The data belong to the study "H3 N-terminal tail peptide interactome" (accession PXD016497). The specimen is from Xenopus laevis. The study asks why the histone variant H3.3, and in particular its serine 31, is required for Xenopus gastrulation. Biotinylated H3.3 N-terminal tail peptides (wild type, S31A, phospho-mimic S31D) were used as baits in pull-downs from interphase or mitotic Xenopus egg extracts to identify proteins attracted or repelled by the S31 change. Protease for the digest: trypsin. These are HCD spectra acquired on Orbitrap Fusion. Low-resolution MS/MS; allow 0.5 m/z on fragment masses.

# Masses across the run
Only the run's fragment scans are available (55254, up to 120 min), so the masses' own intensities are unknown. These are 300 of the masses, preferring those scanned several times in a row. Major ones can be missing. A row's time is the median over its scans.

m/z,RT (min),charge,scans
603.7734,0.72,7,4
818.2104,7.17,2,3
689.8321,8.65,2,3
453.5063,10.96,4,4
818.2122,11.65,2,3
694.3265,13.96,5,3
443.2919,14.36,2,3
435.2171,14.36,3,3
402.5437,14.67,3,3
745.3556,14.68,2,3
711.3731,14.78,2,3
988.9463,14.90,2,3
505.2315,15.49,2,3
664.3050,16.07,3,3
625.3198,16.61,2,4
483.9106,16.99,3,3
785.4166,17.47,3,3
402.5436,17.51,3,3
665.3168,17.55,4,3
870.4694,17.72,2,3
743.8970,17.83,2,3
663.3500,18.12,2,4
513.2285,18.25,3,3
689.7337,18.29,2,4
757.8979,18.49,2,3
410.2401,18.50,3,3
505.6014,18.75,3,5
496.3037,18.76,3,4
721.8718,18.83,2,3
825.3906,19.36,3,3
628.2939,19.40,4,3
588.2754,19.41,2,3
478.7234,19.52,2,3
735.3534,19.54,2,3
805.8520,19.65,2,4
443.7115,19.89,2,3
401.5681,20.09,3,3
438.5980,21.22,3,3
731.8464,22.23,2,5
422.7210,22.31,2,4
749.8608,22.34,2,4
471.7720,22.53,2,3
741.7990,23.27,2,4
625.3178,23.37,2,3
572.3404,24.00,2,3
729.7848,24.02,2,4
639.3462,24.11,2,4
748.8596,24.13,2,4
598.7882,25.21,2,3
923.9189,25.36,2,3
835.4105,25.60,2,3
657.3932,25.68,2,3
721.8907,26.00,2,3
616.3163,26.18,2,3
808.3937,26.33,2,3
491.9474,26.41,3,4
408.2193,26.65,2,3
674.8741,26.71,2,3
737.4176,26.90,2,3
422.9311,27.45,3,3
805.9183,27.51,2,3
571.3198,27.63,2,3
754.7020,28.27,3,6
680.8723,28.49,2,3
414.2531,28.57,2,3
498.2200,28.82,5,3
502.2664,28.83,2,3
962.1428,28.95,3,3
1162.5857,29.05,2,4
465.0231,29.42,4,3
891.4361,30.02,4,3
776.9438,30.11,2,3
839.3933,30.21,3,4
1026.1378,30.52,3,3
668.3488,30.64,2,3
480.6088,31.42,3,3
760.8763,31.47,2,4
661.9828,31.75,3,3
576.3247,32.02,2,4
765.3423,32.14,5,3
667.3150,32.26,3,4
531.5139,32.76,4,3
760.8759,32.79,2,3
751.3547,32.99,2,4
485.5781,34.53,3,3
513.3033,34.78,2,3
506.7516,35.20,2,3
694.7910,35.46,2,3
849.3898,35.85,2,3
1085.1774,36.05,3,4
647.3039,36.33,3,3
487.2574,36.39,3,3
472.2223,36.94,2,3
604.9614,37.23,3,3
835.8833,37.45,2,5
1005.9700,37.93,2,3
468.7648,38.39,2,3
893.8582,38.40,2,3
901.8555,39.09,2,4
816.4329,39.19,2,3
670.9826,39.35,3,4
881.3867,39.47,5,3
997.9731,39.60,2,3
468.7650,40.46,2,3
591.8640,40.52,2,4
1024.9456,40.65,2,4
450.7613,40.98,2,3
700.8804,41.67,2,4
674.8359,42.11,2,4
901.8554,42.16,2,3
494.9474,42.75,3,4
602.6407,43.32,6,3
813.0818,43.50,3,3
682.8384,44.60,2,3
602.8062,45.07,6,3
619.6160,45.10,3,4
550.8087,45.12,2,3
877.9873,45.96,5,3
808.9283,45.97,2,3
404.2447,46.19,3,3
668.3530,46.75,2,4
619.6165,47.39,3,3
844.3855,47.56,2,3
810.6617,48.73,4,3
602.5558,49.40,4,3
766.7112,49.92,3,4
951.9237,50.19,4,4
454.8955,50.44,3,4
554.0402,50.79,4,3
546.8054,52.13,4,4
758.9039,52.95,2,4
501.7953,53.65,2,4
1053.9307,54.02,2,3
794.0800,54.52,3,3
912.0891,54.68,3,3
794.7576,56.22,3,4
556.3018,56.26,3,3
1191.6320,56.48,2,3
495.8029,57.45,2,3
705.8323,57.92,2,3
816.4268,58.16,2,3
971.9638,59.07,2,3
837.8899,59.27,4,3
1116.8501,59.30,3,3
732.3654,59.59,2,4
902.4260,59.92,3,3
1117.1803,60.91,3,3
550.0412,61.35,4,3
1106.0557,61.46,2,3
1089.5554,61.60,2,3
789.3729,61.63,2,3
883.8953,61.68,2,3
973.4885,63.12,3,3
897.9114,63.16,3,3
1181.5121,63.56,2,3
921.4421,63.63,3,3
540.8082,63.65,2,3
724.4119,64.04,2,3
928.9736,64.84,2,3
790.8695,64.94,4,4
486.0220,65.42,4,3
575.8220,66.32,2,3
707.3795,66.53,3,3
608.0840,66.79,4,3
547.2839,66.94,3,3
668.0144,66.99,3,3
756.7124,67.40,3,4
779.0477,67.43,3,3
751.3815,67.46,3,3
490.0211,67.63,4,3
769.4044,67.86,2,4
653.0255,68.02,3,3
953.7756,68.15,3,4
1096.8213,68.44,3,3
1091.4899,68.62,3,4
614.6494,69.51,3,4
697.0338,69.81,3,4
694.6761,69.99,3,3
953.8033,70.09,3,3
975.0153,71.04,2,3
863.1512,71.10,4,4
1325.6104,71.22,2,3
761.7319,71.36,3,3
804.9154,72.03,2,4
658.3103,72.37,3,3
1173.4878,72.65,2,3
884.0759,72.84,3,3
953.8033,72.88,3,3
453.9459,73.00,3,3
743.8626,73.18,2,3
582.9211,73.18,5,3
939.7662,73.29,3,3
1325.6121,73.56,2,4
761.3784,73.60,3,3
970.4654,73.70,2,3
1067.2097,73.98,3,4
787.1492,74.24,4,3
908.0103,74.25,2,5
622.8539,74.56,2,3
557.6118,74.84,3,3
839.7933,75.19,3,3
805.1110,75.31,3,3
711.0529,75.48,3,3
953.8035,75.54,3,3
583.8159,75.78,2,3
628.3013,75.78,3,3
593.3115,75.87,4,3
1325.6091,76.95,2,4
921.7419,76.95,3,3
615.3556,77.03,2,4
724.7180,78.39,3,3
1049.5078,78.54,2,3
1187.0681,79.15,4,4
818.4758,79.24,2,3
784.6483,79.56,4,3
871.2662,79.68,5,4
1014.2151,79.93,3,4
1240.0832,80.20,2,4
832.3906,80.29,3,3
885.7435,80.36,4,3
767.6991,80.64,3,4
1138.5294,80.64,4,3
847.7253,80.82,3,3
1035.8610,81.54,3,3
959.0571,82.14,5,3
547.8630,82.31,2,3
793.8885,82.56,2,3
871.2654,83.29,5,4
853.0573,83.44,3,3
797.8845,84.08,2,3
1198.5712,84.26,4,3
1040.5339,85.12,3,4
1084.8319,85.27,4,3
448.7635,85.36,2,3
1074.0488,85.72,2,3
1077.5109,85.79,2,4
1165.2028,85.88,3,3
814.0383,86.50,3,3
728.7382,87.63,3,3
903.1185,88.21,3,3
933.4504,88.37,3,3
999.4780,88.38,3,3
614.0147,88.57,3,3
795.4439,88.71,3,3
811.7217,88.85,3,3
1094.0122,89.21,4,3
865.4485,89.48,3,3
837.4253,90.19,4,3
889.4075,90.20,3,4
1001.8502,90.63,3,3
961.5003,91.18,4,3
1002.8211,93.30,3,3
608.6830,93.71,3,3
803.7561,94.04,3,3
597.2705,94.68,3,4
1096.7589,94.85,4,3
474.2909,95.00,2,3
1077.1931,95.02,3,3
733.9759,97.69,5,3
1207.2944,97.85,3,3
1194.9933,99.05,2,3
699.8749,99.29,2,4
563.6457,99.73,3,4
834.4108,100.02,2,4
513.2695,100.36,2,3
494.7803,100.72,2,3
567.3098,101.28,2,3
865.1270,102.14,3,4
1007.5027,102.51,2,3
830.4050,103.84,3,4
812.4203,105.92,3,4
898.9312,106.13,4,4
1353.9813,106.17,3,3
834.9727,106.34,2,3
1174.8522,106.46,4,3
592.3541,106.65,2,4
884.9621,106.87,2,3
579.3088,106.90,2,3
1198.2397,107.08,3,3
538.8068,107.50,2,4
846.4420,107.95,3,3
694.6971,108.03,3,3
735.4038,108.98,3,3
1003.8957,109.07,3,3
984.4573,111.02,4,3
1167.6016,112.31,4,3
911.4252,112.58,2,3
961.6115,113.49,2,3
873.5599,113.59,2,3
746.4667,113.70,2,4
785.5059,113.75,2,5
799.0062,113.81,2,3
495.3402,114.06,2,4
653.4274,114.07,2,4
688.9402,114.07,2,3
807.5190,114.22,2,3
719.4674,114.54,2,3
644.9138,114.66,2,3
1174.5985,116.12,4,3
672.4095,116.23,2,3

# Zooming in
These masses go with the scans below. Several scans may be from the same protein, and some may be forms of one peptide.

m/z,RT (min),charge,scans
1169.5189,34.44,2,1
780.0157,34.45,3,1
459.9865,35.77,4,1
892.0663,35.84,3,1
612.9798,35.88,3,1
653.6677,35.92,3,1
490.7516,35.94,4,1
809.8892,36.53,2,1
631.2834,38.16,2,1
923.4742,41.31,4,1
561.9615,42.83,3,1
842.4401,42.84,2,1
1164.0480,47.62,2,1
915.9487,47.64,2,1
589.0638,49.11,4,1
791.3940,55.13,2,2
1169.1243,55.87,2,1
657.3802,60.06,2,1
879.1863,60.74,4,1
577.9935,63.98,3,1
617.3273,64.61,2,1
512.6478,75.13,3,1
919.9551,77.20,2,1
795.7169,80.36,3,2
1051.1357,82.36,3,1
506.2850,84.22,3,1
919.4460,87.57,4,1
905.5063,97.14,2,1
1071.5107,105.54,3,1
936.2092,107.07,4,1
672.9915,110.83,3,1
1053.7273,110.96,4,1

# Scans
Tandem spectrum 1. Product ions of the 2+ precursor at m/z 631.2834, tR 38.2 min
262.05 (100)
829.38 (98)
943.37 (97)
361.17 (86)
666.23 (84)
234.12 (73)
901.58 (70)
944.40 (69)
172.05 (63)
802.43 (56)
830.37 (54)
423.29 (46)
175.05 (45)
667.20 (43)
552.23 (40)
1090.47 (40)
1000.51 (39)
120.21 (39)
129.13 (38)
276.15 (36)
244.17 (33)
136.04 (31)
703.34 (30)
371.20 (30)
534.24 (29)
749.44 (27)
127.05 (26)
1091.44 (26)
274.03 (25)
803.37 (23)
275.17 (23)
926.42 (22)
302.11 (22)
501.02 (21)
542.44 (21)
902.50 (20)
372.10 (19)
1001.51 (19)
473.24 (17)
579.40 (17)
Call: GNFNYNEFTR (confidence 0.99)
Source protein: Cytoplasmic myosin II regulatory light chain (myl12b.L, Q91625)
Marked peaks: 120.21 imm(F), 136.04 imm(Y), 172.05 b2, 175.05 y1, 276.15 y2, 302.11 b3-17, 423.29 y3, 534.24 y4-18, 552.23 y4, 666.23 y5, 667.20 y5 13C, 829.38 y6, 830.37 y6 13C, 926.42 y7-17, 943.37 y7, 944.40 y7 13C, 1090.47 y8, 1091.44 y8 13C

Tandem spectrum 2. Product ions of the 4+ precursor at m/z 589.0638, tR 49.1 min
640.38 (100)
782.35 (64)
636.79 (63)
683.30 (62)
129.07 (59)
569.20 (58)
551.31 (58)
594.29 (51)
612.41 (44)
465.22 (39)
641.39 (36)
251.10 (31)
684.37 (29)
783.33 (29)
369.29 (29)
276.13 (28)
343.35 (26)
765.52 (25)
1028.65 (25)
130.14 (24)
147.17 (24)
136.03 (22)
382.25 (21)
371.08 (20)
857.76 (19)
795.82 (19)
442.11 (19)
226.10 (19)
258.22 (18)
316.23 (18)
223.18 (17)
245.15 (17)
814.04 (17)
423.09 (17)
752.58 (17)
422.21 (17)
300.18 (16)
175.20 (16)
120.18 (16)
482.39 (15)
Call: RVIISAPSADAPM(+15.99)FVVGVNHEK (confidence 0.99)
Source protein: Glyceraldehyde-3-phosphate dehydrogenase (gapdh.L, Q8AY70)
Marked peaks: 120.18 imm(F), 129.07 a1 or y1-18, 147.17 y1, 276.13 y2, 369.29 b3 or b7(2+), 482.39 b4, 551.31 b5-18, 612.41 a6, 636.79 y11(2+), 640.38 b6, 641.39 b6 13C, 683.30 y6, 684.37 y6 13C, 765.52 y14(2+), 782.35 y7, 783.33 y7 13C, 857.76 y16(2+), 1028.65 y9

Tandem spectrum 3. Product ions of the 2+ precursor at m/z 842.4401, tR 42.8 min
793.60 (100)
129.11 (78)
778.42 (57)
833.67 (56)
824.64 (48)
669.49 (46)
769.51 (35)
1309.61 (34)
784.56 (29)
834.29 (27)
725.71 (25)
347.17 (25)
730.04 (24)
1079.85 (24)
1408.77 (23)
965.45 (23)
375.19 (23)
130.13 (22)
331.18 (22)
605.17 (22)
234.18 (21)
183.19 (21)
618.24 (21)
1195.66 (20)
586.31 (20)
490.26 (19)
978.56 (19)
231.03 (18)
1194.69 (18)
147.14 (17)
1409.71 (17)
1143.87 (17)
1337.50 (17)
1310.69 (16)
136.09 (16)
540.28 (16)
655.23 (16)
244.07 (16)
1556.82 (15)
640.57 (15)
Call: KFVDDNSFIRDISK (confidence 0.99)
Source protein: Alpha-1,4 glucan phosphorylase (XELAEV_18041207mg, A0A974H5A8)
Marked peaks: 129.11 y1-18, 147.14 y1, 234.18 y2, 347.17 y3 or a3, 375.19 b3, 490.26 b4, 540.28 y9(2+), 605.17 b5, 618.24 y5, 655.23 y11(2+), 669.49 b11(2+), 769.51 b13(2+) or y13-18(2+), 778.42 y13(2+), 833.67 parent-18(2+), 965.45 y8, 1194.69 y10, 1309.61 y11, 1310.69 y11 13C, 1337.50 b11, 1408.77 y12, 1409.71 y12 13C

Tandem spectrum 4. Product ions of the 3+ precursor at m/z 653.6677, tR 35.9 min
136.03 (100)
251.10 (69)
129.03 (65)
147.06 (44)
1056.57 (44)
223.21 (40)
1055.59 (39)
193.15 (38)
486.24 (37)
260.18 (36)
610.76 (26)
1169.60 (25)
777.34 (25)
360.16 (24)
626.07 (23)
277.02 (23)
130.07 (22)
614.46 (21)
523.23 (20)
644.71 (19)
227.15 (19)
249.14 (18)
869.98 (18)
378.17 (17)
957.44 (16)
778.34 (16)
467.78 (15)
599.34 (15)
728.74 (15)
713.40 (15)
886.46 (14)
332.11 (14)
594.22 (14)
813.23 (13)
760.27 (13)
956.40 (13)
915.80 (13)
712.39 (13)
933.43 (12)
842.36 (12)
Call: KGYNANEYYEKLPELK (confidence 0.90)
Source protein: Alpha-1,4 glucan phosphorylase (XELAEV_18041207mg, A0A974H5A8)
Marked peaks: 129.03 y1-18, 136.03 imm(Y), 147.06 y1, 260.18 y2, 332.11 b3-17, 486.24 y4, 599.34 y5, 713.40 y11(2+), 760.27 b7-17, 777.34 b7, 778.34 b7 13C, 915.80 y15(2+)

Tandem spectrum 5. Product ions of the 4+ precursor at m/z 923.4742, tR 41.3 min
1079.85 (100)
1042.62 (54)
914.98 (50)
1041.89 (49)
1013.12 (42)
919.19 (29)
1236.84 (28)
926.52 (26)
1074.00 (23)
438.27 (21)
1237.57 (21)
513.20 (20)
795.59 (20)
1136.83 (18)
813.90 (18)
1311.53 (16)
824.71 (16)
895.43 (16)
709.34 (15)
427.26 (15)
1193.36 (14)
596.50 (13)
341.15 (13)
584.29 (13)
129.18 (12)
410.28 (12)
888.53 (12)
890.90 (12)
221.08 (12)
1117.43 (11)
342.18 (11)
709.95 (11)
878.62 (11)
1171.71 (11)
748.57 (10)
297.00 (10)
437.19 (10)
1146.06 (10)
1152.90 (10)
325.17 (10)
Call: LGNGLLSGEYSKPALEKDNDTAPEHKGLQDGIAPR (confidence 0.90)
Source protein: Ubiquitin carboxyl-terminal hydrolase (usp5.S, A0A8J0T4P2)
Marked peaks: 325.17 b4-17 or y3-18, 427.26 a5, 437.19 b5-18, 438.27 b5-17 or y4-18, 513.20 y5, 596.50 y11(2+), 709.34 y13(2+), 795.59 y15(2+), 919.19 parent-18(4+), 926.52 y9, 1013.12 y28(3+), 1041.89 y29(3+), 1042.62 b20-18(2+), 1079.85 y30(3+), 1152.90 y21(2+), 1193.36 y34(3+), 1236.84 y23(2+)

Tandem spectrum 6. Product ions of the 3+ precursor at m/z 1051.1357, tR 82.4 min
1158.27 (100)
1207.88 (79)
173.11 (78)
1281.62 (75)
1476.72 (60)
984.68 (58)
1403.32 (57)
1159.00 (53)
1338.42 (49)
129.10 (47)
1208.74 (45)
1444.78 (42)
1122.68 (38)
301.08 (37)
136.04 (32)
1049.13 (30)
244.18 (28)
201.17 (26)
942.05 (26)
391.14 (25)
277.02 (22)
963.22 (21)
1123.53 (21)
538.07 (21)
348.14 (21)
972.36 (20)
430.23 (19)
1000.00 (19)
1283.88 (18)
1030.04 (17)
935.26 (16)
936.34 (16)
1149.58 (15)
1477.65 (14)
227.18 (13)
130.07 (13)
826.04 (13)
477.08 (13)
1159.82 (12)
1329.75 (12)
Call: ENLEN(+0.98)GSNHAISELNGQNEKHEIEVCNE (confidence 0.25); or ENLENGSNHAISELN(+0.98)GQNEKHEIEVCNE (confidence 0.10)
The site of the modification is ambiguous.
Source protein: MGC86492 protein (XB5768883.L, Q66IN5), if the peptide is right
Marked peaks under the best match: 227.18 b2-17, 244.18 b2, 301.08 b5(2+), 348.14 y3-17, 430.23 b8(2+), 972.36 y8, 1159.00 b21(2+)

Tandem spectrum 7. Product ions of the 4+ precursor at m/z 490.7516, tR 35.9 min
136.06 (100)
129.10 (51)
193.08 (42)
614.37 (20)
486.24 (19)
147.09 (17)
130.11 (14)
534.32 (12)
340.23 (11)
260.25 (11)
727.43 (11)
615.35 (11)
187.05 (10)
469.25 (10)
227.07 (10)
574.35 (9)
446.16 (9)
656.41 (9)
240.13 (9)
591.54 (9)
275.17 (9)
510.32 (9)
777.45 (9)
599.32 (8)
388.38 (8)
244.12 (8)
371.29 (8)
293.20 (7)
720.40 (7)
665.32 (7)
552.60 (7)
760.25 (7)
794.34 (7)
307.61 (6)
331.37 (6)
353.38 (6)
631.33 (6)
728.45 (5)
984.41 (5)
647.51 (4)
Call: KGYNANEYYEKLPELK via the M+1 peak (confidence 0.60); or GYNANEYYEKLPELKK via the M+1 peak (confidence 0.40)
Another sequence also explains some of the peaks.
Source protein: Alpha-1,4 glucan phosphorylase (XELAEV_18041207mg, A0A974H5A8), if the peptide is right
Marked peaks under the best match: 129.10 y1-18, 136.06 imm(Y), 147.09 y1, 244.12 y4(2+), 260.25 y2, 371.29 y3-18, 446.16 b4-17, 469.25 y4-17, 486.24 y4, 510.32 y8(2+), 534.32 b5, 599.32 y5, 631.33 b6-17, 647.51 y10-18(2+), 656.41 y10(2+), 727.43 y6, 760.25 b7-17

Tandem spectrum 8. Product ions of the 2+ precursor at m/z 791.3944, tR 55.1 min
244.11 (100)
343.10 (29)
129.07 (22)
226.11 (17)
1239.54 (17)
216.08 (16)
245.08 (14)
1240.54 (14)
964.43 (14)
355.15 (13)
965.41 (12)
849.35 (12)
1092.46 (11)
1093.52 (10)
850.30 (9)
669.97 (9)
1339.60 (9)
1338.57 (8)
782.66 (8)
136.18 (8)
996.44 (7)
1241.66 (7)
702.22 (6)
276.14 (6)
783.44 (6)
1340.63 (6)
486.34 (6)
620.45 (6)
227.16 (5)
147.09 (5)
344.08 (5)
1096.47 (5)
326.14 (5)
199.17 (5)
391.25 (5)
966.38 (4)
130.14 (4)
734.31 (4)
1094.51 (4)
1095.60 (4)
Call: NEVFKDFSELEPK (confidence 0.99)
Source protein: Alpha-1,4 glucan phosphorylase (XELAEV_18041207mg, A0A974H5A8)
Marked peaks: 129.07 y1-18, 147.09 y1, 216.08 a2, 226.11 y2-18 or b2-18, 244.11 y2, 326.14 b3-17, 343.10 b3, 355.15 y3-18, 486.34 y4, 620.45 y10(2+), 669.97 y11(2+) or b11(2+), 702.22 y6, 734.31 y12(2+), 782.66 parent-18(2+), 849.35 y7, 964.43 y8, 1092.46 y9, 1093.52 y9 13C, 1096.47 b9, 1239.54 y10, 1240.54 y10 13C, 1338.57 b11 or y11

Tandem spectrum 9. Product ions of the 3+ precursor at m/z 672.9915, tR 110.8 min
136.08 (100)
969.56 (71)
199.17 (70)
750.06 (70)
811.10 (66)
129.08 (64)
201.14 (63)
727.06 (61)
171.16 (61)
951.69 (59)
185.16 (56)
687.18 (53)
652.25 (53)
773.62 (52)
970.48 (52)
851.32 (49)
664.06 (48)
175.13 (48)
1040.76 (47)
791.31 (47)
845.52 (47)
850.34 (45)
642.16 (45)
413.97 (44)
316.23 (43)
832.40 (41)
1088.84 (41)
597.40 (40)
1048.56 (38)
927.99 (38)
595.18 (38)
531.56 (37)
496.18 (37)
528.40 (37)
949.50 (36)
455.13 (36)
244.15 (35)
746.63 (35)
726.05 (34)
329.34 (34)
Call: WGDAGAEYVVESTGVFTTK (confidence 0.99)
Source protein: Glyceraldehyde-3-phosphate dehydrogenase (gapdh.L, Q8AY70)
Marked peaks: 129.08 y1-18, 136.08 imm(Y), 244.15 b2, 496.18 y4, 595.18 y5, 652.25 y6, 687.18 b7, 850.34 b8, 949.50 b9, 969.56 y9, 970.48 y9 13C, 1048.56 b10

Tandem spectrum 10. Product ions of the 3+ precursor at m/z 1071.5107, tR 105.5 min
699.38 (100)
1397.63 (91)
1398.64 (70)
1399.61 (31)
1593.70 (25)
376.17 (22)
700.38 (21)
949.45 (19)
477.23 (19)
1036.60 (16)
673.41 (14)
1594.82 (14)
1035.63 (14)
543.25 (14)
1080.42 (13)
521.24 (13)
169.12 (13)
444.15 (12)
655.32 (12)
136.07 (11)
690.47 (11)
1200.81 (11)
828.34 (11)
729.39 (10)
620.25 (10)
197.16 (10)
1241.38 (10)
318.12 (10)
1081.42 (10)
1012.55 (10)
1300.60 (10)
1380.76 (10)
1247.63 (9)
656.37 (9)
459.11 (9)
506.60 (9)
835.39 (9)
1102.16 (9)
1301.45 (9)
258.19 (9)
Call: WVDTQVVLAMPYDTPVPGYMNNTVNTMR (confidence 0.90)
Source protein: Alpha-1,4 glucan phosphorylase (XELAEV_18041207mg, A0A974H5A8)
Marked peaks: 136.07 imm(Y), 258.19 a2, 521.24 y4, 620.25 y5, 699.38 y12(2+), 729.39 b6, 828.34 b7, 835.39 y7, 949.45 y8, 1012.55 b9, 1035.63 y18(2+), 1080.42 y9, 1081.42 y9 13C, 1300.60 y11, 1301.45 y11 13C, 1397.63 y12, 1398.64 y12 13C, 1593.70 y14, 1594.82 y14 13C

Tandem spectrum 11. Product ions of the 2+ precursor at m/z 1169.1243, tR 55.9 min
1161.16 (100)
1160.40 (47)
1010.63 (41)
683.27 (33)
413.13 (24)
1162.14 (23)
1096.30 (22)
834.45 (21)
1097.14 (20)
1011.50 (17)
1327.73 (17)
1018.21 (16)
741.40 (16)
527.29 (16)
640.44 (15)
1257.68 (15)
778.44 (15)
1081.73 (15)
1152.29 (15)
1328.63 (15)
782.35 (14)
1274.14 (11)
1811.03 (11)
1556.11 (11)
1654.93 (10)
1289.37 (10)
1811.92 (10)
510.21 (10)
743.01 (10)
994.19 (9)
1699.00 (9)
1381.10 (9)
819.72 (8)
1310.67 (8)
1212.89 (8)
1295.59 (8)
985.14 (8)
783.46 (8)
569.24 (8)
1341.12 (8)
Compared with scan 2, the neutral mass is about 15.99 Da lighter. Shared peaks include that scan's b6, y6 and y7.
Call: RVIISAPSADAPMFVVGVNHEK (confidence 0.90)
Source protein: Glyceraldehyde-3-phosphate dehydrogenase (gapdh.L, Q8AY70)
Marked peaks: 413.13 y3, 510.21 y4-17, 527.29 y4, 569.24 b5, 640.44 b6, 683.27 y6, 778.44 b15(2+), 782.35 y7, 783.46 y7 13C, 985.14 y19(2+), 1010.63 b10, 1011.50 b10 13C, 1081.73 b11, 1096.30 b21(2+), 1160.40 parent-18(2+), 1310.67 y12-17, 1327.73 y12, 1328.63 y12 13C, 1654.93 b16, 1811.03 b18, 1811.92 b18 13C

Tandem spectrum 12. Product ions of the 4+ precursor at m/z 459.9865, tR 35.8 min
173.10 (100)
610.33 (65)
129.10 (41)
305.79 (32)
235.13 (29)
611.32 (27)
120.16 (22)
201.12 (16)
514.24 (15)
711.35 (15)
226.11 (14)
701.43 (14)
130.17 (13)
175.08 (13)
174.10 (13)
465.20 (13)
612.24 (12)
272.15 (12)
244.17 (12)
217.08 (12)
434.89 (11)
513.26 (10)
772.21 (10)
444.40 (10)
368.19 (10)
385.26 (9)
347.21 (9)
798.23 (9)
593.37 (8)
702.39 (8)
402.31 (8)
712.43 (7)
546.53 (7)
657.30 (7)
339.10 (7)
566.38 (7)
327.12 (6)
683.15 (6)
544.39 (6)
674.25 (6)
Call: SLPHDDFADKTPQLPR (confidence 0.99)
Source protein: a variant or close relative of MGC131089 protein (myef2.L, Q32NK0)
Marked peaks: 120.16 imm(F), 173.10 a2, 175.08 y1, 201.12 b2, 272.15 y2, 305.79 y5(2+), 368.19 y3-17, 385.26 y3, 513.26 y4, 546.53 y14(3+), 593.37 y5-17, 610.33 y5, 611.32 y5 13C, 711.35 y6, 712.43 y6 13C

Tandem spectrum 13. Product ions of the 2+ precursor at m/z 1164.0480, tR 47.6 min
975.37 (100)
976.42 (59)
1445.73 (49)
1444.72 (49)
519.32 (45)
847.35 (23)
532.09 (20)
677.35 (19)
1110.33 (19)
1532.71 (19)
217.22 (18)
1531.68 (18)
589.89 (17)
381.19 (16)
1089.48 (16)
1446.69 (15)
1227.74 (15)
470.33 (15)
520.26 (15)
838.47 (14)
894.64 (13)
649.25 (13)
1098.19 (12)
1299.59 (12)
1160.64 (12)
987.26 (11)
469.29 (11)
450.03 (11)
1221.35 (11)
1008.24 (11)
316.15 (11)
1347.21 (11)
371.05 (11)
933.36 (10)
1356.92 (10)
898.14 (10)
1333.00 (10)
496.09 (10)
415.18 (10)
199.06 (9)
Call: ESVTDYTSPSTALPSNSAPSSTK (confidence 0.90)
Source protein: BAT2 N-terminal domain-containing protein (XELAEV_18025442mg, A0A974HLV1)
Marked peaks: 199.06 b2-18, 217.22 b2, 316.15 b3, 519.32 y5, 520.26 y5 13C, 532.09 b5, 677.35 y7, 975.37 y10, 976.42 y10 13C, 1221.35 b12-18, 1444.72 y15, 1445.73 y15 13C, 1531.68 y16, 1532.71 y16 13C

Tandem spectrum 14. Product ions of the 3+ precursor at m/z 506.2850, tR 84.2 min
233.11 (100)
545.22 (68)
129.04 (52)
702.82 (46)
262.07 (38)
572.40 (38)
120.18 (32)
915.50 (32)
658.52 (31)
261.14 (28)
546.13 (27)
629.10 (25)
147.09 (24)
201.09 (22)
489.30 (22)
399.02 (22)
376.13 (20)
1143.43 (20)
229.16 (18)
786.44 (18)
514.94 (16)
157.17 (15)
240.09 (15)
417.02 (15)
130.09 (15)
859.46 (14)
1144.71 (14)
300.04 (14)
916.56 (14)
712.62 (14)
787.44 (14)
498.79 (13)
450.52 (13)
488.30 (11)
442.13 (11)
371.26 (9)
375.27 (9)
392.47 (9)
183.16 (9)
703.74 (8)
Call: IFLDIEKLPWDK (confidence 0.99)
Source protein: a variant or close relative of Alpha-1,4 glucan phosphorylase (XELAEV_18041207mg, A0A974H5A8)
Marked peaks: 120.18 imm(F), 129.04 y1-18, 147.09 y1, 233.11 a2, 261.14 b2, 262.07 y2, 489.30 b4, 514.94 y8(2+), 545.22 y4, 546.13 y4 13C, 572.40 y9(2+), 629.10 y10(2+), 658.52 y5, 702.82 y11(2+), 786.44 y6, 859.46 b7, 915.50 y7, 916.56 y7 13C

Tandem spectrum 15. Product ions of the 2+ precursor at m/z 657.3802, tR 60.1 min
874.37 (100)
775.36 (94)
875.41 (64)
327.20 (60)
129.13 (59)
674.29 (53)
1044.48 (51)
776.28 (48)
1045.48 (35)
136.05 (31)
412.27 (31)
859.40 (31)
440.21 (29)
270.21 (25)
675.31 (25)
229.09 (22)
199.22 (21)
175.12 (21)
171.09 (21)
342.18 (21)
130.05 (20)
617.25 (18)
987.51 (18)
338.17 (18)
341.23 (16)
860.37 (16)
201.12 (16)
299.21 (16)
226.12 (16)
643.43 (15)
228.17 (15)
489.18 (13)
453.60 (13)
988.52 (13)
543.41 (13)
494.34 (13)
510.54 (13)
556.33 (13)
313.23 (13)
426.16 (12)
Call: GLVGIVTGGASGLGR (confidence 0.99)
Source protein: 3-hydroxyacyl-CoA dehydrogenase type-2 (hsd17b10.L, Q6DCM8)
Marked peaks: 171.09 b2, 175.12 y1, 270.21 b3, 299.21 a4, 327.20 b4, 338.17 y8(2+), 412.27 a5, 440.21 b5, 489.18 y5, 494.34 y11(2+), 617.25 y7, 674.29 y8, 675.31 y8 13C, 775.36 y9, 776.28 y9 13C, 874.37 y10, 875.41 y10 13C, 987.51 y11, 988.52 y11 13C, 1044.48 y12, 1045.48 y12 13C

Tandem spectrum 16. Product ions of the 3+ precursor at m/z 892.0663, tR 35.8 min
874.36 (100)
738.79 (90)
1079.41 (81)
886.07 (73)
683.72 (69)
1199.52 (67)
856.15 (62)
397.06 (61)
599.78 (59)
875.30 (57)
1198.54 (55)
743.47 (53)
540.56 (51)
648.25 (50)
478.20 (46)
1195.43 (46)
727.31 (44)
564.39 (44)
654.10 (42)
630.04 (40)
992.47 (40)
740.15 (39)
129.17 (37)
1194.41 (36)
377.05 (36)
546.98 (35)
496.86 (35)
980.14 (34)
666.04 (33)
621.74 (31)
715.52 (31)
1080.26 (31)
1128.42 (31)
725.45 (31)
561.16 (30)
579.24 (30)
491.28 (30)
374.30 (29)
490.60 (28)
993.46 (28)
Call: DAGEFAHHDFAPALDSGTSEEDRAK via the M+1 peak (confidence 0.90)
Source protein: Nuclear pore complex protein (nup107.S, A0A8J0UTW4)
Marked peaks: 129.17 y1-18, 374.30 y3, 490.60 b9(2+), 496.86 y9(2+), 564.39 b10(2+), 599.78 b11(2+), 648.25 b12(2+), 654.10 y12(2+), 683.72 b13(2+), 738.79 y14(2+), 740.15 b14(2+), 886.07 parent-18(3+), 992.47 y9, 993.46 y9 13C, 1079.41 y10, 1080.26 y10 13C, 1194.41 y11, 1198.54 b11

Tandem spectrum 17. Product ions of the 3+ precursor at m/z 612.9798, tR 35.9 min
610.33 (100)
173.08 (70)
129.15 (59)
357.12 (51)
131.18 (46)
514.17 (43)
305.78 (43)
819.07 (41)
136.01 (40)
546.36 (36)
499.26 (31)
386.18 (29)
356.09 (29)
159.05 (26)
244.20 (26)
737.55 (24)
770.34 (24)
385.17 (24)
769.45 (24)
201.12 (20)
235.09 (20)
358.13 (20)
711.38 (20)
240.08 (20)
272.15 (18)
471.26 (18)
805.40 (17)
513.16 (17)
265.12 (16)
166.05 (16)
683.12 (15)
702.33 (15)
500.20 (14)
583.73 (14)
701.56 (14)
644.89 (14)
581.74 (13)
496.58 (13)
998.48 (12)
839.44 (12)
Same neutral mass as scan 12, in a different charge state and at about the same time. The peaks in common include that scan's b2, y2, y3, y5, y5(2+), y6 and y14(3+).
Call: SLPHDDFADKTPQLPR (confidence 0.99)
Source protein: a variant or close relative of MGC131089 protein (myef2.L, Q32NK0)
Marked peaks: 173.08 a2, 201.12 b2, 272.15 y2, 305.78 y5(2+), 356.09 y6(2+), 385.17 y3, 513.16 y9(2+) or y4, 514.17 y13(3+), 546.36 y14(3+), 610.33 y5, 702.33 y12(2+), 711.38 y6, 770.34 y13(2+), 819.07 y14(2+), 839.44 y7, 998.48 b9

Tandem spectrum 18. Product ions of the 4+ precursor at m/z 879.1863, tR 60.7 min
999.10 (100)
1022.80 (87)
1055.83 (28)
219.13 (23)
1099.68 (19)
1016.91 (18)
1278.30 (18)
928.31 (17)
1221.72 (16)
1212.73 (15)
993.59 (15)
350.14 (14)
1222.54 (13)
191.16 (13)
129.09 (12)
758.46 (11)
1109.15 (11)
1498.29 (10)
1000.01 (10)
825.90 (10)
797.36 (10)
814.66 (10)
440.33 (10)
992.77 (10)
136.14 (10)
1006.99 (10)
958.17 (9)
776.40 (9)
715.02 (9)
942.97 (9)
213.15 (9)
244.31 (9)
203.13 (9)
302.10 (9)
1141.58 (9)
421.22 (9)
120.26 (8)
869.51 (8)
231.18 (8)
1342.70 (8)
Call: FAMVAPDVQIEDGKGTILISSEAGETDANNHRK (confidence 0.90)
Source protein: SUMO-activating enzyme subunit 2-A (uba2-a, Q642Q1) (or a close relative)
Marked peaks: 120.26 imm(F), 129.09 y1-18, 191.16 a2, 219.13 b2, 350.14 b3, 421.22 a4, 440.33 y3, 715.02 y13(2+), 758.46 y14(2+), 928.31 y17(2+) or y26(3+), 999.10 y28(3+), 1006.99 y19(2+), 1022.80 y29(3+), 1055.83 y30(3+), 1099.68 y21(2+), 1141.58 y10, 1212.73 y11, 1221.72 y23(2+), 1278.30 y24(2+)

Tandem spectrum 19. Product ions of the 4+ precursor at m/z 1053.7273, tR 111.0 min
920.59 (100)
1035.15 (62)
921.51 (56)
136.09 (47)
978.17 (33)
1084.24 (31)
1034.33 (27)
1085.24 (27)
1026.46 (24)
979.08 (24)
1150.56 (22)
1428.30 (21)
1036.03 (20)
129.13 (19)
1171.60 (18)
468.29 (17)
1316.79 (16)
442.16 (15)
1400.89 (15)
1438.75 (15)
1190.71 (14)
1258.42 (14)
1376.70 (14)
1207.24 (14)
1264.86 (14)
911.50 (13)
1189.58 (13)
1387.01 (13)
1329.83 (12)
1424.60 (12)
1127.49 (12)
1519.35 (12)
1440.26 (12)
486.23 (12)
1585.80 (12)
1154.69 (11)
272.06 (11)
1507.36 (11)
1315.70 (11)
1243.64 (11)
Call: LGTITPDGGDVYSYDEDDMVLDPNLAEHLSHFGIDMMK via the M+1 peak (confidence 0.35); or LGTITPDGGDVYSYDEDDMVLDPN(+0.98)LAEHLSHFGIDMMK (confidence 0.35)
Either deamidation, or the instrument picked a heavier isotope.
Source protein: Ubiquitin carboxyl-terminal hydrolase (usp5.S, A0A8J0T4P2), if the peptide is right
Marked peaks under the best match: 129.13 y1-18, 136.09 imm(Y), 272.06 b3, 468.29 b5-18, 486.23 b5, 920.59 y16(2+), 978.17 y17(2+) or y8, 1026.46 b11, 1084.24 y19(2+), 1171.60 b12-18, 1189.58 b12, 1207.24 y21(2+), 1264.86 y22(2+), 1315.70 y11, 1387.01 y24(2+)

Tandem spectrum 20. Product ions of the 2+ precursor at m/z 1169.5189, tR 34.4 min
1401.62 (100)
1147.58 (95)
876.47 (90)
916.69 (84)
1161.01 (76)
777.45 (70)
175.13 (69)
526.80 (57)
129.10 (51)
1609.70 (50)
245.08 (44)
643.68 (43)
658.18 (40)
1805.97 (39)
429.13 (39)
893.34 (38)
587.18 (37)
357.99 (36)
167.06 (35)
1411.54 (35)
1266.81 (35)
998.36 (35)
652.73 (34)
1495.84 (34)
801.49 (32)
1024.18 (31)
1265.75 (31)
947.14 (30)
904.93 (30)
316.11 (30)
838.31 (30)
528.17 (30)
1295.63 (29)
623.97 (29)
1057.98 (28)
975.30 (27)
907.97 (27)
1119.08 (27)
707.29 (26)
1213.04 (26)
Call: ASDEALAADTKEEETGTEWER (confidence 0.90)
Source protein: Clathrin light chain (cltb.S, A0A8J1MQ88)
Marked peaks: 175.13 y1, 528.17 b11-18(2+), 587.18 b6, 658.18 b7, 777.45 y6, 876.47 y15(2+), 1265.75 y10, 1609.70 y13

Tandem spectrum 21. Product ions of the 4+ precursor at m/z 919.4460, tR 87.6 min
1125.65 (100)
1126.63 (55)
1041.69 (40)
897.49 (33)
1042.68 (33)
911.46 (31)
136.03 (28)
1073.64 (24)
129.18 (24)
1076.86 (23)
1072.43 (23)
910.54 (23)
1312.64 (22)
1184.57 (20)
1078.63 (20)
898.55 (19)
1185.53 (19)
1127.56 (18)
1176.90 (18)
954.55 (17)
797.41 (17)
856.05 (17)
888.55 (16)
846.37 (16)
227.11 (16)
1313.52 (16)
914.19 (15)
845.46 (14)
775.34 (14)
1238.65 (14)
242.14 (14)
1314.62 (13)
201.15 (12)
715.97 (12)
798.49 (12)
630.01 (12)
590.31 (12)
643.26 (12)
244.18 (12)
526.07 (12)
Call: YTQRVEYMLQLPAPMEAALNKEELSAYEQCR (confidence 0.90)
Source protein: Ubiquitin carboxyl-terminal hydrolase (usp5.S, A0A8J0T4P2)
Marked peaks: 136.03 imm(Y), 797.41 b13(2+), 846.37 b14(2+), 911.46 b15(2+), 1041.69 y18(2+), 1076.86 y19(2+), 1125.65 y20(2+), 1184.57 b9, 1312.64 b10, 1313.52 b10 13C

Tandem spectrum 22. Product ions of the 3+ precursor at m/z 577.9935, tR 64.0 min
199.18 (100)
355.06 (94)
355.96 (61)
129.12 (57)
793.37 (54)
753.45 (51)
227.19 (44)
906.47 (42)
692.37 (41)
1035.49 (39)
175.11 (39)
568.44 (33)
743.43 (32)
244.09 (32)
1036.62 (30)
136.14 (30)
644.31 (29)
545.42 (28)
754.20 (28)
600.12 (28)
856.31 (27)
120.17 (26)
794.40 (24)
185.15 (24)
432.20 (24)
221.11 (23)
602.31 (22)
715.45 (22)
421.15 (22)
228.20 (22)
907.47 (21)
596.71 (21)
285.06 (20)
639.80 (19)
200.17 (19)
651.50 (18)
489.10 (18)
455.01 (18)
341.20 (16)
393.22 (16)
Call: LIINDKEITIFQER (confidence 0.99)
Source protein: Glyceraldehyde-3-phosphate dehydrogenase (gapdh.L, Q8AY70)
Marked peaks: 120.17 imm(F), 175.11 y1, 199.18 a2, 227.19 b2, 432.20 y3, 568.44 b10-18(2+), 639.80 y10(2+), 692.37 y5, 753.45 y12(2+), 793.37 y6, 794.40 y6 13C, 906.47 y7, 907.47 y7 13C, 1035.49 y8, 1036.62 y8 13C

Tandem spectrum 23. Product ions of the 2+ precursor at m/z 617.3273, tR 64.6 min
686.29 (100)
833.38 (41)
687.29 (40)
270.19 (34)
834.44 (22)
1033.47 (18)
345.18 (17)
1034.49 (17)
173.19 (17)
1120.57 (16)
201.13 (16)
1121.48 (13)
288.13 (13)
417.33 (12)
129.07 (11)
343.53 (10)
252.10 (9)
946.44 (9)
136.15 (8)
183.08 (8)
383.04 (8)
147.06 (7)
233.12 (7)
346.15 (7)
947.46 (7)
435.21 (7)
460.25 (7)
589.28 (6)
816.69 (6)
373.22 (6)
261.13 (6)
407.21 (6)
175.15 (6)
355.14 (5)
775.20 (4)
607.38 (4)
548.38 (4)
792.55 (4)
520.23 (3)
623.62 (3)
Call: ISSLFPEDLGR (confidence 0.99)
Source protein: a variant or close relative of Alpha-1,4 glucan phosphorylase (XELAEV_18041207mg, A0A974H5A8)
Marked peaks: 173.19 a2, 175.15 y1, 183.08 b2-18, 201.13 b2, 270.19 b3-18, 288.13 b3, 343.53 y6(2+), 345.18 y3, 373.22 a4, 417.33 y7(2+), 460.25 y4, 520.23 a5, 548.38 b5, 589.28 y5, 686.29 y6, 687.29 y6 13C, 833.38 y7, 834.44 y7 13C, 946.44 y8, 1033.47 y9, 1120.57 y10, 1121.48 y10 13C

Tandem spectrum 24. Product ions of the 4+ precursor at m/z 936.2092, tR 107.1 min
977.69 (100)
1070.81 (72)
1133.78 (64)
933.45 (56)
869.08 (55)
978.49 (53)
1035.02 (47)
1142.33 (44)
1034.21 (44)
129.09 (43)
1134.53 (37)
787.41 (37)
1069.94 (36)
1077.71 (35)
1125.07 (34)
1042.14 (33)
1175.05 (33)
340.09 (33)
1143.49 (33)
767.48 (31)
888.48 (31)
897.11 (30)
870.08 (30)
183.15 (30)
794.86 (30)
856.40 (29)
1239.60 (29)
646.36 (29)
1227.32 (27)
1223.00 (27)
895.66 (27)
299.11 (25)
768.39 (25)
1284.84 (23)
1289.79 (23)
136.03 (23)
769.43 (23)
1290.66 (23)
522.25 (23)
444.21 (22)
Call: GM(+15.99)GTVTFEQPIEAVQAISMFNGQFLFDRPMHVK (confidence 0.90)
Source protein: MGC131089 protein (myef2.L, Q32NK0)
Marked peaks: 129.09 y1-18, 444.21 b5-18, 646.36 y16-18(3+) or y16-17(3+), 767.48 y6, 794.86 y13(2+), 977.69 y16(2+), 1034.21 y17(2+), 1069.94 y18(2+), 1077.71 b20(2+), 1133.78 y19(2+), 1142.33 y9, 1143.49 y9 13C, 1227.32 b23(2+), 1289.79 y10, 1290.66 y10 13C

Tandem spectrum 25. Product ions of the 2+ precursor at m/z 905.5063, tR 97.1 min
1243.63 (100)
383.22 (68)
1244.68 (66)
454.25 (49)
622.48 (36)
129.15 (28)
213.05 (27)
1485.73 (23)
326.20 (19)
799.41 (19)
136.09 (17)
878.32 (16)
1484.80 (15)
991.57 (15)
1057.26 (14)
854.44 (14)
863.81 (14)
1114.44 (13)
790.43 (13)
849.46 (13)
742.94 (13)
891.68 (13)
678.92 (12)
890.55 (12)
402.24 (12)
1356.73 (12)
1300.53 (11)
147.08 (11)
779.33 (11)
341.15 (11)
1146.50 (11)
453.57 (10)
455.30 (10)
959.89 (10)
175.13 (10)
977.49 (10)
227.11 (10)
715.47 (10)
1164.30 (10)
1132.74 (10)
Call: (+42.01)-AVIGALPKEVAEAVSASR (confidence 0.99)
Source protein: SUMO-activating enzyme subunit 2-A (uba2-a, Q642Q1) (or a close relative)
Marked peaks: 175.13 y1, 213.05 b2, 326.20 b3, 383.22 b4, 402.24 y4-18, 454.25 b5, 455.30 b5 13C, 622.48 y12(2+), 678.92 y13(2+), 742.94 y15(2+), 790.43 y8, 799.41 y16(2+), 849.46 y17(2+), 1146.50 y11, 1243.63 y12, 1244.68 y12 13C, 1356.73 y13, 1484.80 y15

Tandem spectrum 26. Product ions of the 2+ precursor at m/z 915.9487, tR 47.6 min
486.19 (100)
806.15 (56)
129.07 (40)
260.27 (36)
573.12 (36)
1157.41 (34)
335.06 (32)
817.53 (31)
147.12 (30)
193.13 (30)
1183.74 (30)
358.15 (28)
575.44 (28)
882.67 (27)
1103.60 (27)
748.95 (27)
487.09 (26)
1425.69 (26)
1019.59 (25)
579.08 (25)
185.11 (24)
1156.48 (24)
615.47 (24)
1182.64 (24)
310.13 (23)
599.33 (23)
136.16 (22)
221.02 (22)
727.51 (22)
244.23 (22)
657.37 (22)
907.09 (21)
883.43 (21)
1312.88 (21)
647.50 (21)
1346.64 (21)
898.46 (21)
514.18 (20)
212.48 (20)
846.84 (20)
Relative to scan 4, this peptide measures about 128.10 Da lighter. Shared peaks include that scan's y1, y2, y4 and y5.
Call: GYNANEYYEKLPELK (confidence 0.99)
Source protein: Alpha-1,4 glucan phosphorylase (XELAEV_18041207mg, A0A974H5A8)
Marked peaks: 129.07 y1-18, 136.16 imm(Y), 147.12 y1, 193.13 a2, 221.02 b2, 260.27 y2, 335.06 b3, 486.19 y4, 487.09 y4 13C, 599.33 y5, 647.50 y10-18(2+), 727.51 y6, 748.95 y12(2+), 806.15 y13(2+), 907.09 parent-18(2+), 1019.59 y8, 1182.64 y9, 1425.69 y11

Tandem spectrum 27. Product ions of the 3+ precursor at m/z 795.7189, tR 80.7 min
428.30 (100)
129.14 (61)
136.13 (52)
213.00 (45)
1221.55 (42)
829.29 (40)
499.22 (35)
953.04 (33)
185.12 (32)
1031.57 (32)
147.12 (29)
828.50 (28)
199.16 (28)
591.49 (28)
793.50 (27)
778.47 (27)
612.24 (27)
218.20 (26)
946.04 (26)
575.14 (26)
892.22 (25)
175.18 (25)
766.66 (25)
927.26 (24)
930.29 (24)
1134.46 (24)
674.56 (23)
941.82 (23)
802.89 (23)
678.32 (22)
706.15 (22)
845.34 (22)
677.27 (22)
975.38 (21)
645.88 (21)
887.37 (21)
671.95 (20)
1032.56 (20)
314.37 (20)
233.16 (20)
Call: YDNSLTVVSNASCTTNCLAPLAK (confidence 0.99)
Source protein: Glyceraldehyde-3-phosphate dehydrogenase (gapdh.L, Q8AY70)
Marked peaks: 129.14 y1-18, 136.13 imm(Y), 147.12 y1, 218.20 y2, 428.30 y4, 499.22 y5, 575.14 b5-18, 612.24 y6, 677.27 b6-17, 793.50 b7, 829.29 y8, 887.37 b17(2+), 892.22 b8, 930.29 y9, 1031.57 y10, 1032.56 y10 13C, 1134.46 y11, 1221.55 y12

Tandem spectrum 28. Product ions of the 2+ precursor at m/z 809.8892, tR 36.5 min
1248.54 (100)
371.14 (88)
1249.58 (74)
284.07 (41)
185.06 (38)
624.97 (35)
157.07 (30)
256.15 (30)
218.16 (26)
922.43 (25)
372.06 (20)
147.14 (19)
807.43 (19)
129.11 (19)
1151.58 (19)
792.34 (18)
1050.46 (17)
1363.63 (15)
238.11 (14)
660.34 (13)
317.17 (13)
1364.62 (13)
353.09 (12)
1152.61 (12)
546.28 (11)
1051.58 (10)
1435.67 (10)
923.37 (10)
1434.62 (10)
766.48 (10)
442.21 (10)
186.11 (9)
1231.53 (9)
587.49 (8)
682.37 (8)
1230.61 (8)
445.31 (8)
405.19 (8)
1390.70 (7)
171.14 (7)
Call: SPADPTQDFNTQVAK (confidence 0.99)
Source protein: Ubiquitin carboxyl-terminal hydrolase (usp5.S, A0A8J0T4P2)
Marked peaks: 129.11 y1-18, 147.14 y1, 157.07 a2, 185.06 b2, 218.16 y2, 238.11 b3-18, 256.15 b3, 317.17 y3, 353.09 b4-18, 371.14 b4, 372.06 b4 13C, 445.31 y4, 546.28 y5, 624.97 y11(2+), 660.34 y6, 682.37 y12(2+), 766.48 y14(2+), 807.43 y7, 922.43 y8, 923.37 y8 13C, 1050.46 y9, 1051.58 y9 13C, 1151.58 y10, 1152.61 y10 13C, 1230.61 y11-18, 1231.53 y11-17, 1248.54 y11, 1249.58 y11 13C, 1363.63 y12, 1364.62 y12 13C, 1434.62 y13, 1435.67 y13 13C

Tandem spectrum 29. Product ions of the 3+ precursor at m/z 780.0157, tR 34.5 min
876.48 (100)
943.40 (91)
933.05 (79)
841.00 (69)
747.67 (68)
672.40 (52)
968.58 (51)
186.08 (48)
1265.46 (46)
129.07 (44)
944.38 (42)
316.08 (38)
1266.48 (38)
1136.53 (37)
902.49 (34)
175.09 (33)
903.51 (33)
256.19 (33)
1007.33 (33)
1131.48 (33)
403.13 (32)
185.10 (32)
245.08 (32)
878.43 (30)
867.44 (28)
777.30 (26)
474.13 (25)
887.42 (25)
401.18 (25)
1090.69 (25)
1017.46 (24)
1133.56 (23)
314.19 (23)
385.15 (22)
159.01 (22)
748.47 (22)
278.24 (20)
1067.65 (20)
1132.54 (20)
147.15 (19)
Same neutral mass as scan 20, in a different charge state and at about the same time. The peaks in common include that scan's y1, y6, y10 and y15(2+).
Call: ASDEALAADTKEEETGTEWER (confidence 0.99)
Source protein: Clathrin light chain (cltb.S, A0A8J1MQ88)
Marked peaks: 175.09 y1, 385.15 b4-18, 403.13 b4, 474.13 b5, 747.67 y12(2+), 777.30 y6, 841.00 y14(2+), 867.44 y15-18(2+), 876.48 y15(2+), 878.43 y7, 933.05 y16(2+), 968.58 y17(2+), 1007.33 y8, 1090.69 y19(2+), 1136.53 y9, 1265.46 y10, 1266.48 y10 13C

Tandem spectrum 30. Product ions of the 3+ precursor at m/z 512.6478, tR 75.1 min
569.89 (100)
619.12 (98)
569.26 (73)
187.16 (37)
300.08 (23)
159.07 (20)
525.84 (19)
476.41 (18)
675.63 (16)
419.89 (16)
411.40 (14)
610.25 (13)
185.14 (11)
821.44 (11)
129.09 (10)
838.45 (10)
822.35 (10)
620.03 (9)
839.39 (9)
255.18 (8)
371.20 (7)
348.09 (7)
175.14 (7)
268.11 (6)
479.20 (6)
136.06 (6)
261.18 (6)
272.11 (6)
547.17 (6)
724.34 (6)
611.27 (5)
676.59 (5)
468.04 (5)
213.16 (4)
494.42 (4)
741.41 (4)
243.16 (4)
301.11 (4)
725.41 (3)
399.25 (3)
Call: DALVSVLPTIRVPR (confidence 0.99)
Source protein: Ubiquitin carboxyl-terminal hydrolase (usp5.S, A0A8J0T4P2)
Marked peaks: 159.07 a2, 175.14 y1, 187.16 b2, 255.18 y2-17 or y4-18(2+), 300.08 b3, 399.25 b4, 419.89 y7(2+), 476.41 y8(2+), 525.84 y9(2+), 569.26 y10(2+), 619.12 y11(2+), 675.63 y12(2+), 724.34 y6-17, 725.41 y6-17 13C, 741.41 y6, 821.44 y7-17, 838.45 y7

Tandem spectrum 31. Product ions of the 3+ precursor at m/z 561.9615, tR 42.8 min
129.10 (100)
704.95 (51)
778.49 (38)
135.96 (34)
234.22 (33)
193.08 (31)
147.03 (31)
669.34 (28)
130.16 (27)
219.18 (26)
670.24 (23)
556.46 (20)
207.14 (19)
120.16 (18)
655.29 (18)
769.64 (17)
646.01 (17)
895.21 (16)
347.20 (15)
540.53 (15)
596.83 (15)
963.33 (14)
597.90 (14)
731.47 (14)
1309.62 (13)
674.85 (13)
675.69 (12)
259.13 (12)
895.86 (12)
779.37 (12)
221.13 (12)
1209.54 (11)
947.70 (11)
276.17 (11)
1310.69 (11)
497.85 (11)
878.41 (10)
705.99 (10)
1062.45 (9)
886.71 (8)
The same neutral mass as scan 3, at another charge and at about the same time. Shared peaks include that scan's b11(2+), y1, y2, y9(2+), y11, y11(2+) and y13(2+).
Call: KFVDDNSFIRDISK (confidence 0.99)
Source protein: Alpha-1,4 glucan phosphorylase (XELAEV_18041207mg, A0A974H5A8)
Marked peaks: 120.16 imm(F), 129.10 y1-18, 147.03 y1, 234.22 y2, 259.13 b2-17, 276.17 b2, 347.20 y3, 540.53 y9(2+), 655.29 y11(2+), 669.34 b11(2+), 704.95 y12(2+), 731.47 y6, 769.64 b13(2+) or y13-18(2+), 778.49 y13(2+), 878.41 y7, 1309.62 y11, 1310.69 y11 13C

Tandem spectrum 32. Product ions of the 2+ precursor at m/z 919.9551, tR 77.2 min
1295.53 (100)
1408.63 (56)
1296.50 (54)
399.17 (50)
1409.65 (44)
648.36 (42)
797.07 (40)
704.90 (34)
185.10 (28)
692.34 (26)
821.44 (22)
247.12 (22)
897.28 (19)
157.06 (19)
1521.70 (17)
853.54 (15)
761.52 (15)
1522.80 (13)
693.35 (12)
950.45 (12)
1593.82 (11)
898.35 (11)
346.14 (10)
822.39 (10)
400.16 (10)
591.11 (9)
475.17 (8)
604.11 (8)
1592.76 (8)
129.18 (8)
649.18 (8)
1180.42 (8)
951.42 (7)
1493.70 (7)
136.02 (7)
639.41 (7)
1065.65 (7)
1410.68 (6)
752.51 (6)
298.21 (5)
Call: RIEPPVEEDDDIIALD (confidence 0.99)
Source protein: SUMO-activating enzyme subunit 2-A (uba2-a, Q642Q1) (or a close relative)
Marked peaks: 129.18 a1, 247.12 y2, 399.17 b3, 400.16 b3 13C, 639.41 b11-18(2+), 648.36 b11(2+), 692.34 b6, 693.35 b6 13C, 704.90 b12(2+), 752.51 b13-18(2+), 761.52 b13(2+), 797.07 b14(2+), 821.44 b7, 822.39 b7 13C, 853.54 b15(2+), 950.45 b8, 951.42 b8 13C, 1065.65 b9, 1180.42 b10, 1295.53 b11, 1296.50 b11 13C, 1408.63 b12, 1409.65 b12 13C, 1493.70 a13, 1521.70 b13, 1522.80 b13 13C, 1592.76 b14

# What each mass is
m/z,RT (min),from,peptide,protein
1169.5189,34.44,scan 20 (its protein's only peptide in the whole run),ASDEALAADTKEEETGTEWER,cltb.S (rests on one peptide)
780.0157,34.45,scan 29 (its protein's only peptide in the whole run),ASDEALAADTKEEETGTEWER,cltb.S (rests on one peptide)
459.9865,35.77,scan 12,SLPHDDFADKTPQLPR,a variant or close relative of myef2.L
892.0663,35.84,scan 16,DAGEFAHHDFAPALDSGTSEEDRAK via the M+1 peak,nup107.S
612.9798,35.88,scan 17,SLPHDDFADKTPQLPR,a variant or close relative of myef2.L
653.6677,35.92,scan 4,KGYNANEYYEKLPELK,"Alpha-1,4 glucan phosphorylase (A0A974H5A8)"
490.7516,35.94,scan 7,KGYNANEYYEKLPELK via the M+1 peak (uncertain),"Alpha-1,4 glucan phosphorylase (A0A974H5A8), if the peptide is right"
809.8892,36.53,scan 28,SPADPTQDFNTQVAK,usp5.S
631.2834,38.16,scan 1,GNFNYNEFTR,myl12b.L
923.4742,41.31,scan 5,LGNGLLSGEYSKPALEKDNDTAPEHKGLQDGIAPR,usp5.S
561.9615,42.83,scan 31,KFVDDNSFIRDISK,"Alpha-1,4 glucan phosphorylase (A0A974H5A8)"
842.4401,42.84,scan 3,KFVDDNSFIRDISK,"Alpha-1,4 glucan phosphorylase (A0A974H5A8)"
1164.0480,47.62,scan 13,ESVTDYTSPSTALPSNSAPSSTK,BAT2 N-terminal domain-containing protein (A0A974HLV1)
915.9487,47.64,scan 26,GYNANEYYEKLPELK,"Alpha-1,4 glucan phosphorylase (A0A974H5A8)"
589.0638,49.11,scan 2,RVIISAPSADAPM(+15.99)FVVGVNHEK,gapdh.L
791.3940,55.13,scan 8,NEVFKDFSELEPK,"Alpha-1,4 glucan phosphorylase (A0A974H5A8)"
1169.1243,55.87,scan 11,RVIISAPSADAPMFVVGVNHEK,gapdh.L
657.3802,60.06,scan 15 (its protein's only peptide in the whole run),GLVGIVTGGASGLGR,hsd17b10.L (rests on one peptide)
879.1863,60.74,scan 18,FAMVAPDVQIEDGKGTILISSEAGETDANNHRK,uba2-a (or a close relative)
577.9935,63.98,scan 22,LIINDKEITIFQER,gapdh.L
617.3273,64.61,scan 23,ISSLFPEDLGR,"a variant or close relative of Alpha-1,4 glucan phosphorylase (A0A974H5A8)"
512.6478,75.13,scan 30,DALVSVLPTIRVPR,usp5.S
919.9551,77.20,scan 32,RIEPPVEEDDDIIALD,uba2-a (or a close relative)
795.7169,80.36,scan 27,YDNSLTVVSNASCTTNCLAPLAK,gapdh.L
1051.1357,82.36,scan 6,ENLEN(+0.98)GSNHAISELNGQNEKHEIEVCNE (only a guess),"MGC86492 protein (Q66IN5), if the peptide is right"
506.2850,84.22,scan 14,IFLDIEKLPWDK,"a variant or close relative of Alpha-1,4 glucan phosphorylase (A0A974H5A8)"
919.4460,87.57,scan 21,YTQRVEYMLQLPAPMEAALNKEELSAYEQCR,usp5.S
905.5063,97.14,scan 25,(+42.01)-AVIGALPKEVAEAVSASR,uba2-a (or a close relative)
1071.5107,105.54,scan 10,WVDTQVVLAMPYDTPVPGYMNNTVNTMR,"Alpha-1,4 glucan phosphorylase (A0A974H5A8)"
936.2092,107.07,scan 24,GM(+15.99)GTVTFEQPIEAVQAISMFNGQFLFDRPMHVK,myef2.L
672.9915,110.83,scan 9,WGDAGAEYVVESTGVFTTK,gapdh.L
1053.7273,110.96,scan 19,LGTITPDGGDVYSYDEDDMVLDPNLAEHLSHFGIDMMK via the M+1 peak (only a guess),"usp5.S, if the peptide is right"

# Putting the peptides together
- Scans 2, 9, 11, 22 and 27: 4 peptides of Glyceraldehyde-3-phosphate dehydrogenase (gapdh.L, Q8AY70). These scans cover residues 65-78, 85-103 and 116-160 of its 333 residues.
- Scans 3, 4, 8, 10, 14, 23, 26 and 31: 7 peptides of Alpha-1,4 glucan phosphorylase (XELAEV_18041207mg, A0A974H5A8) or of its close relatives. Scan 7 may belong here too.
- Scans 5, 21, 28 and 30: 4 peptides of Ubiquitin carboxyl-terminal hydrolase (usp5.S, A0A8J0T4P2). These scans cover residues 6-19, 364-413 and 477-507 of its 855 residues. Scan 19 may belong here too.
- Scans 12, 17 and 24: 2 peptides of MGC131089 protein (myef2.L, Q32NK0) or of its close relatives.
- Scans 18, 25 and 32: 3 peptides of SUMO-activating enzyme subunit 2-A (uba2-a, Q642Q1). These scans cover residues 2-19, 471-503 and 626-641 of its 641 residues. Each could also come from a close relative.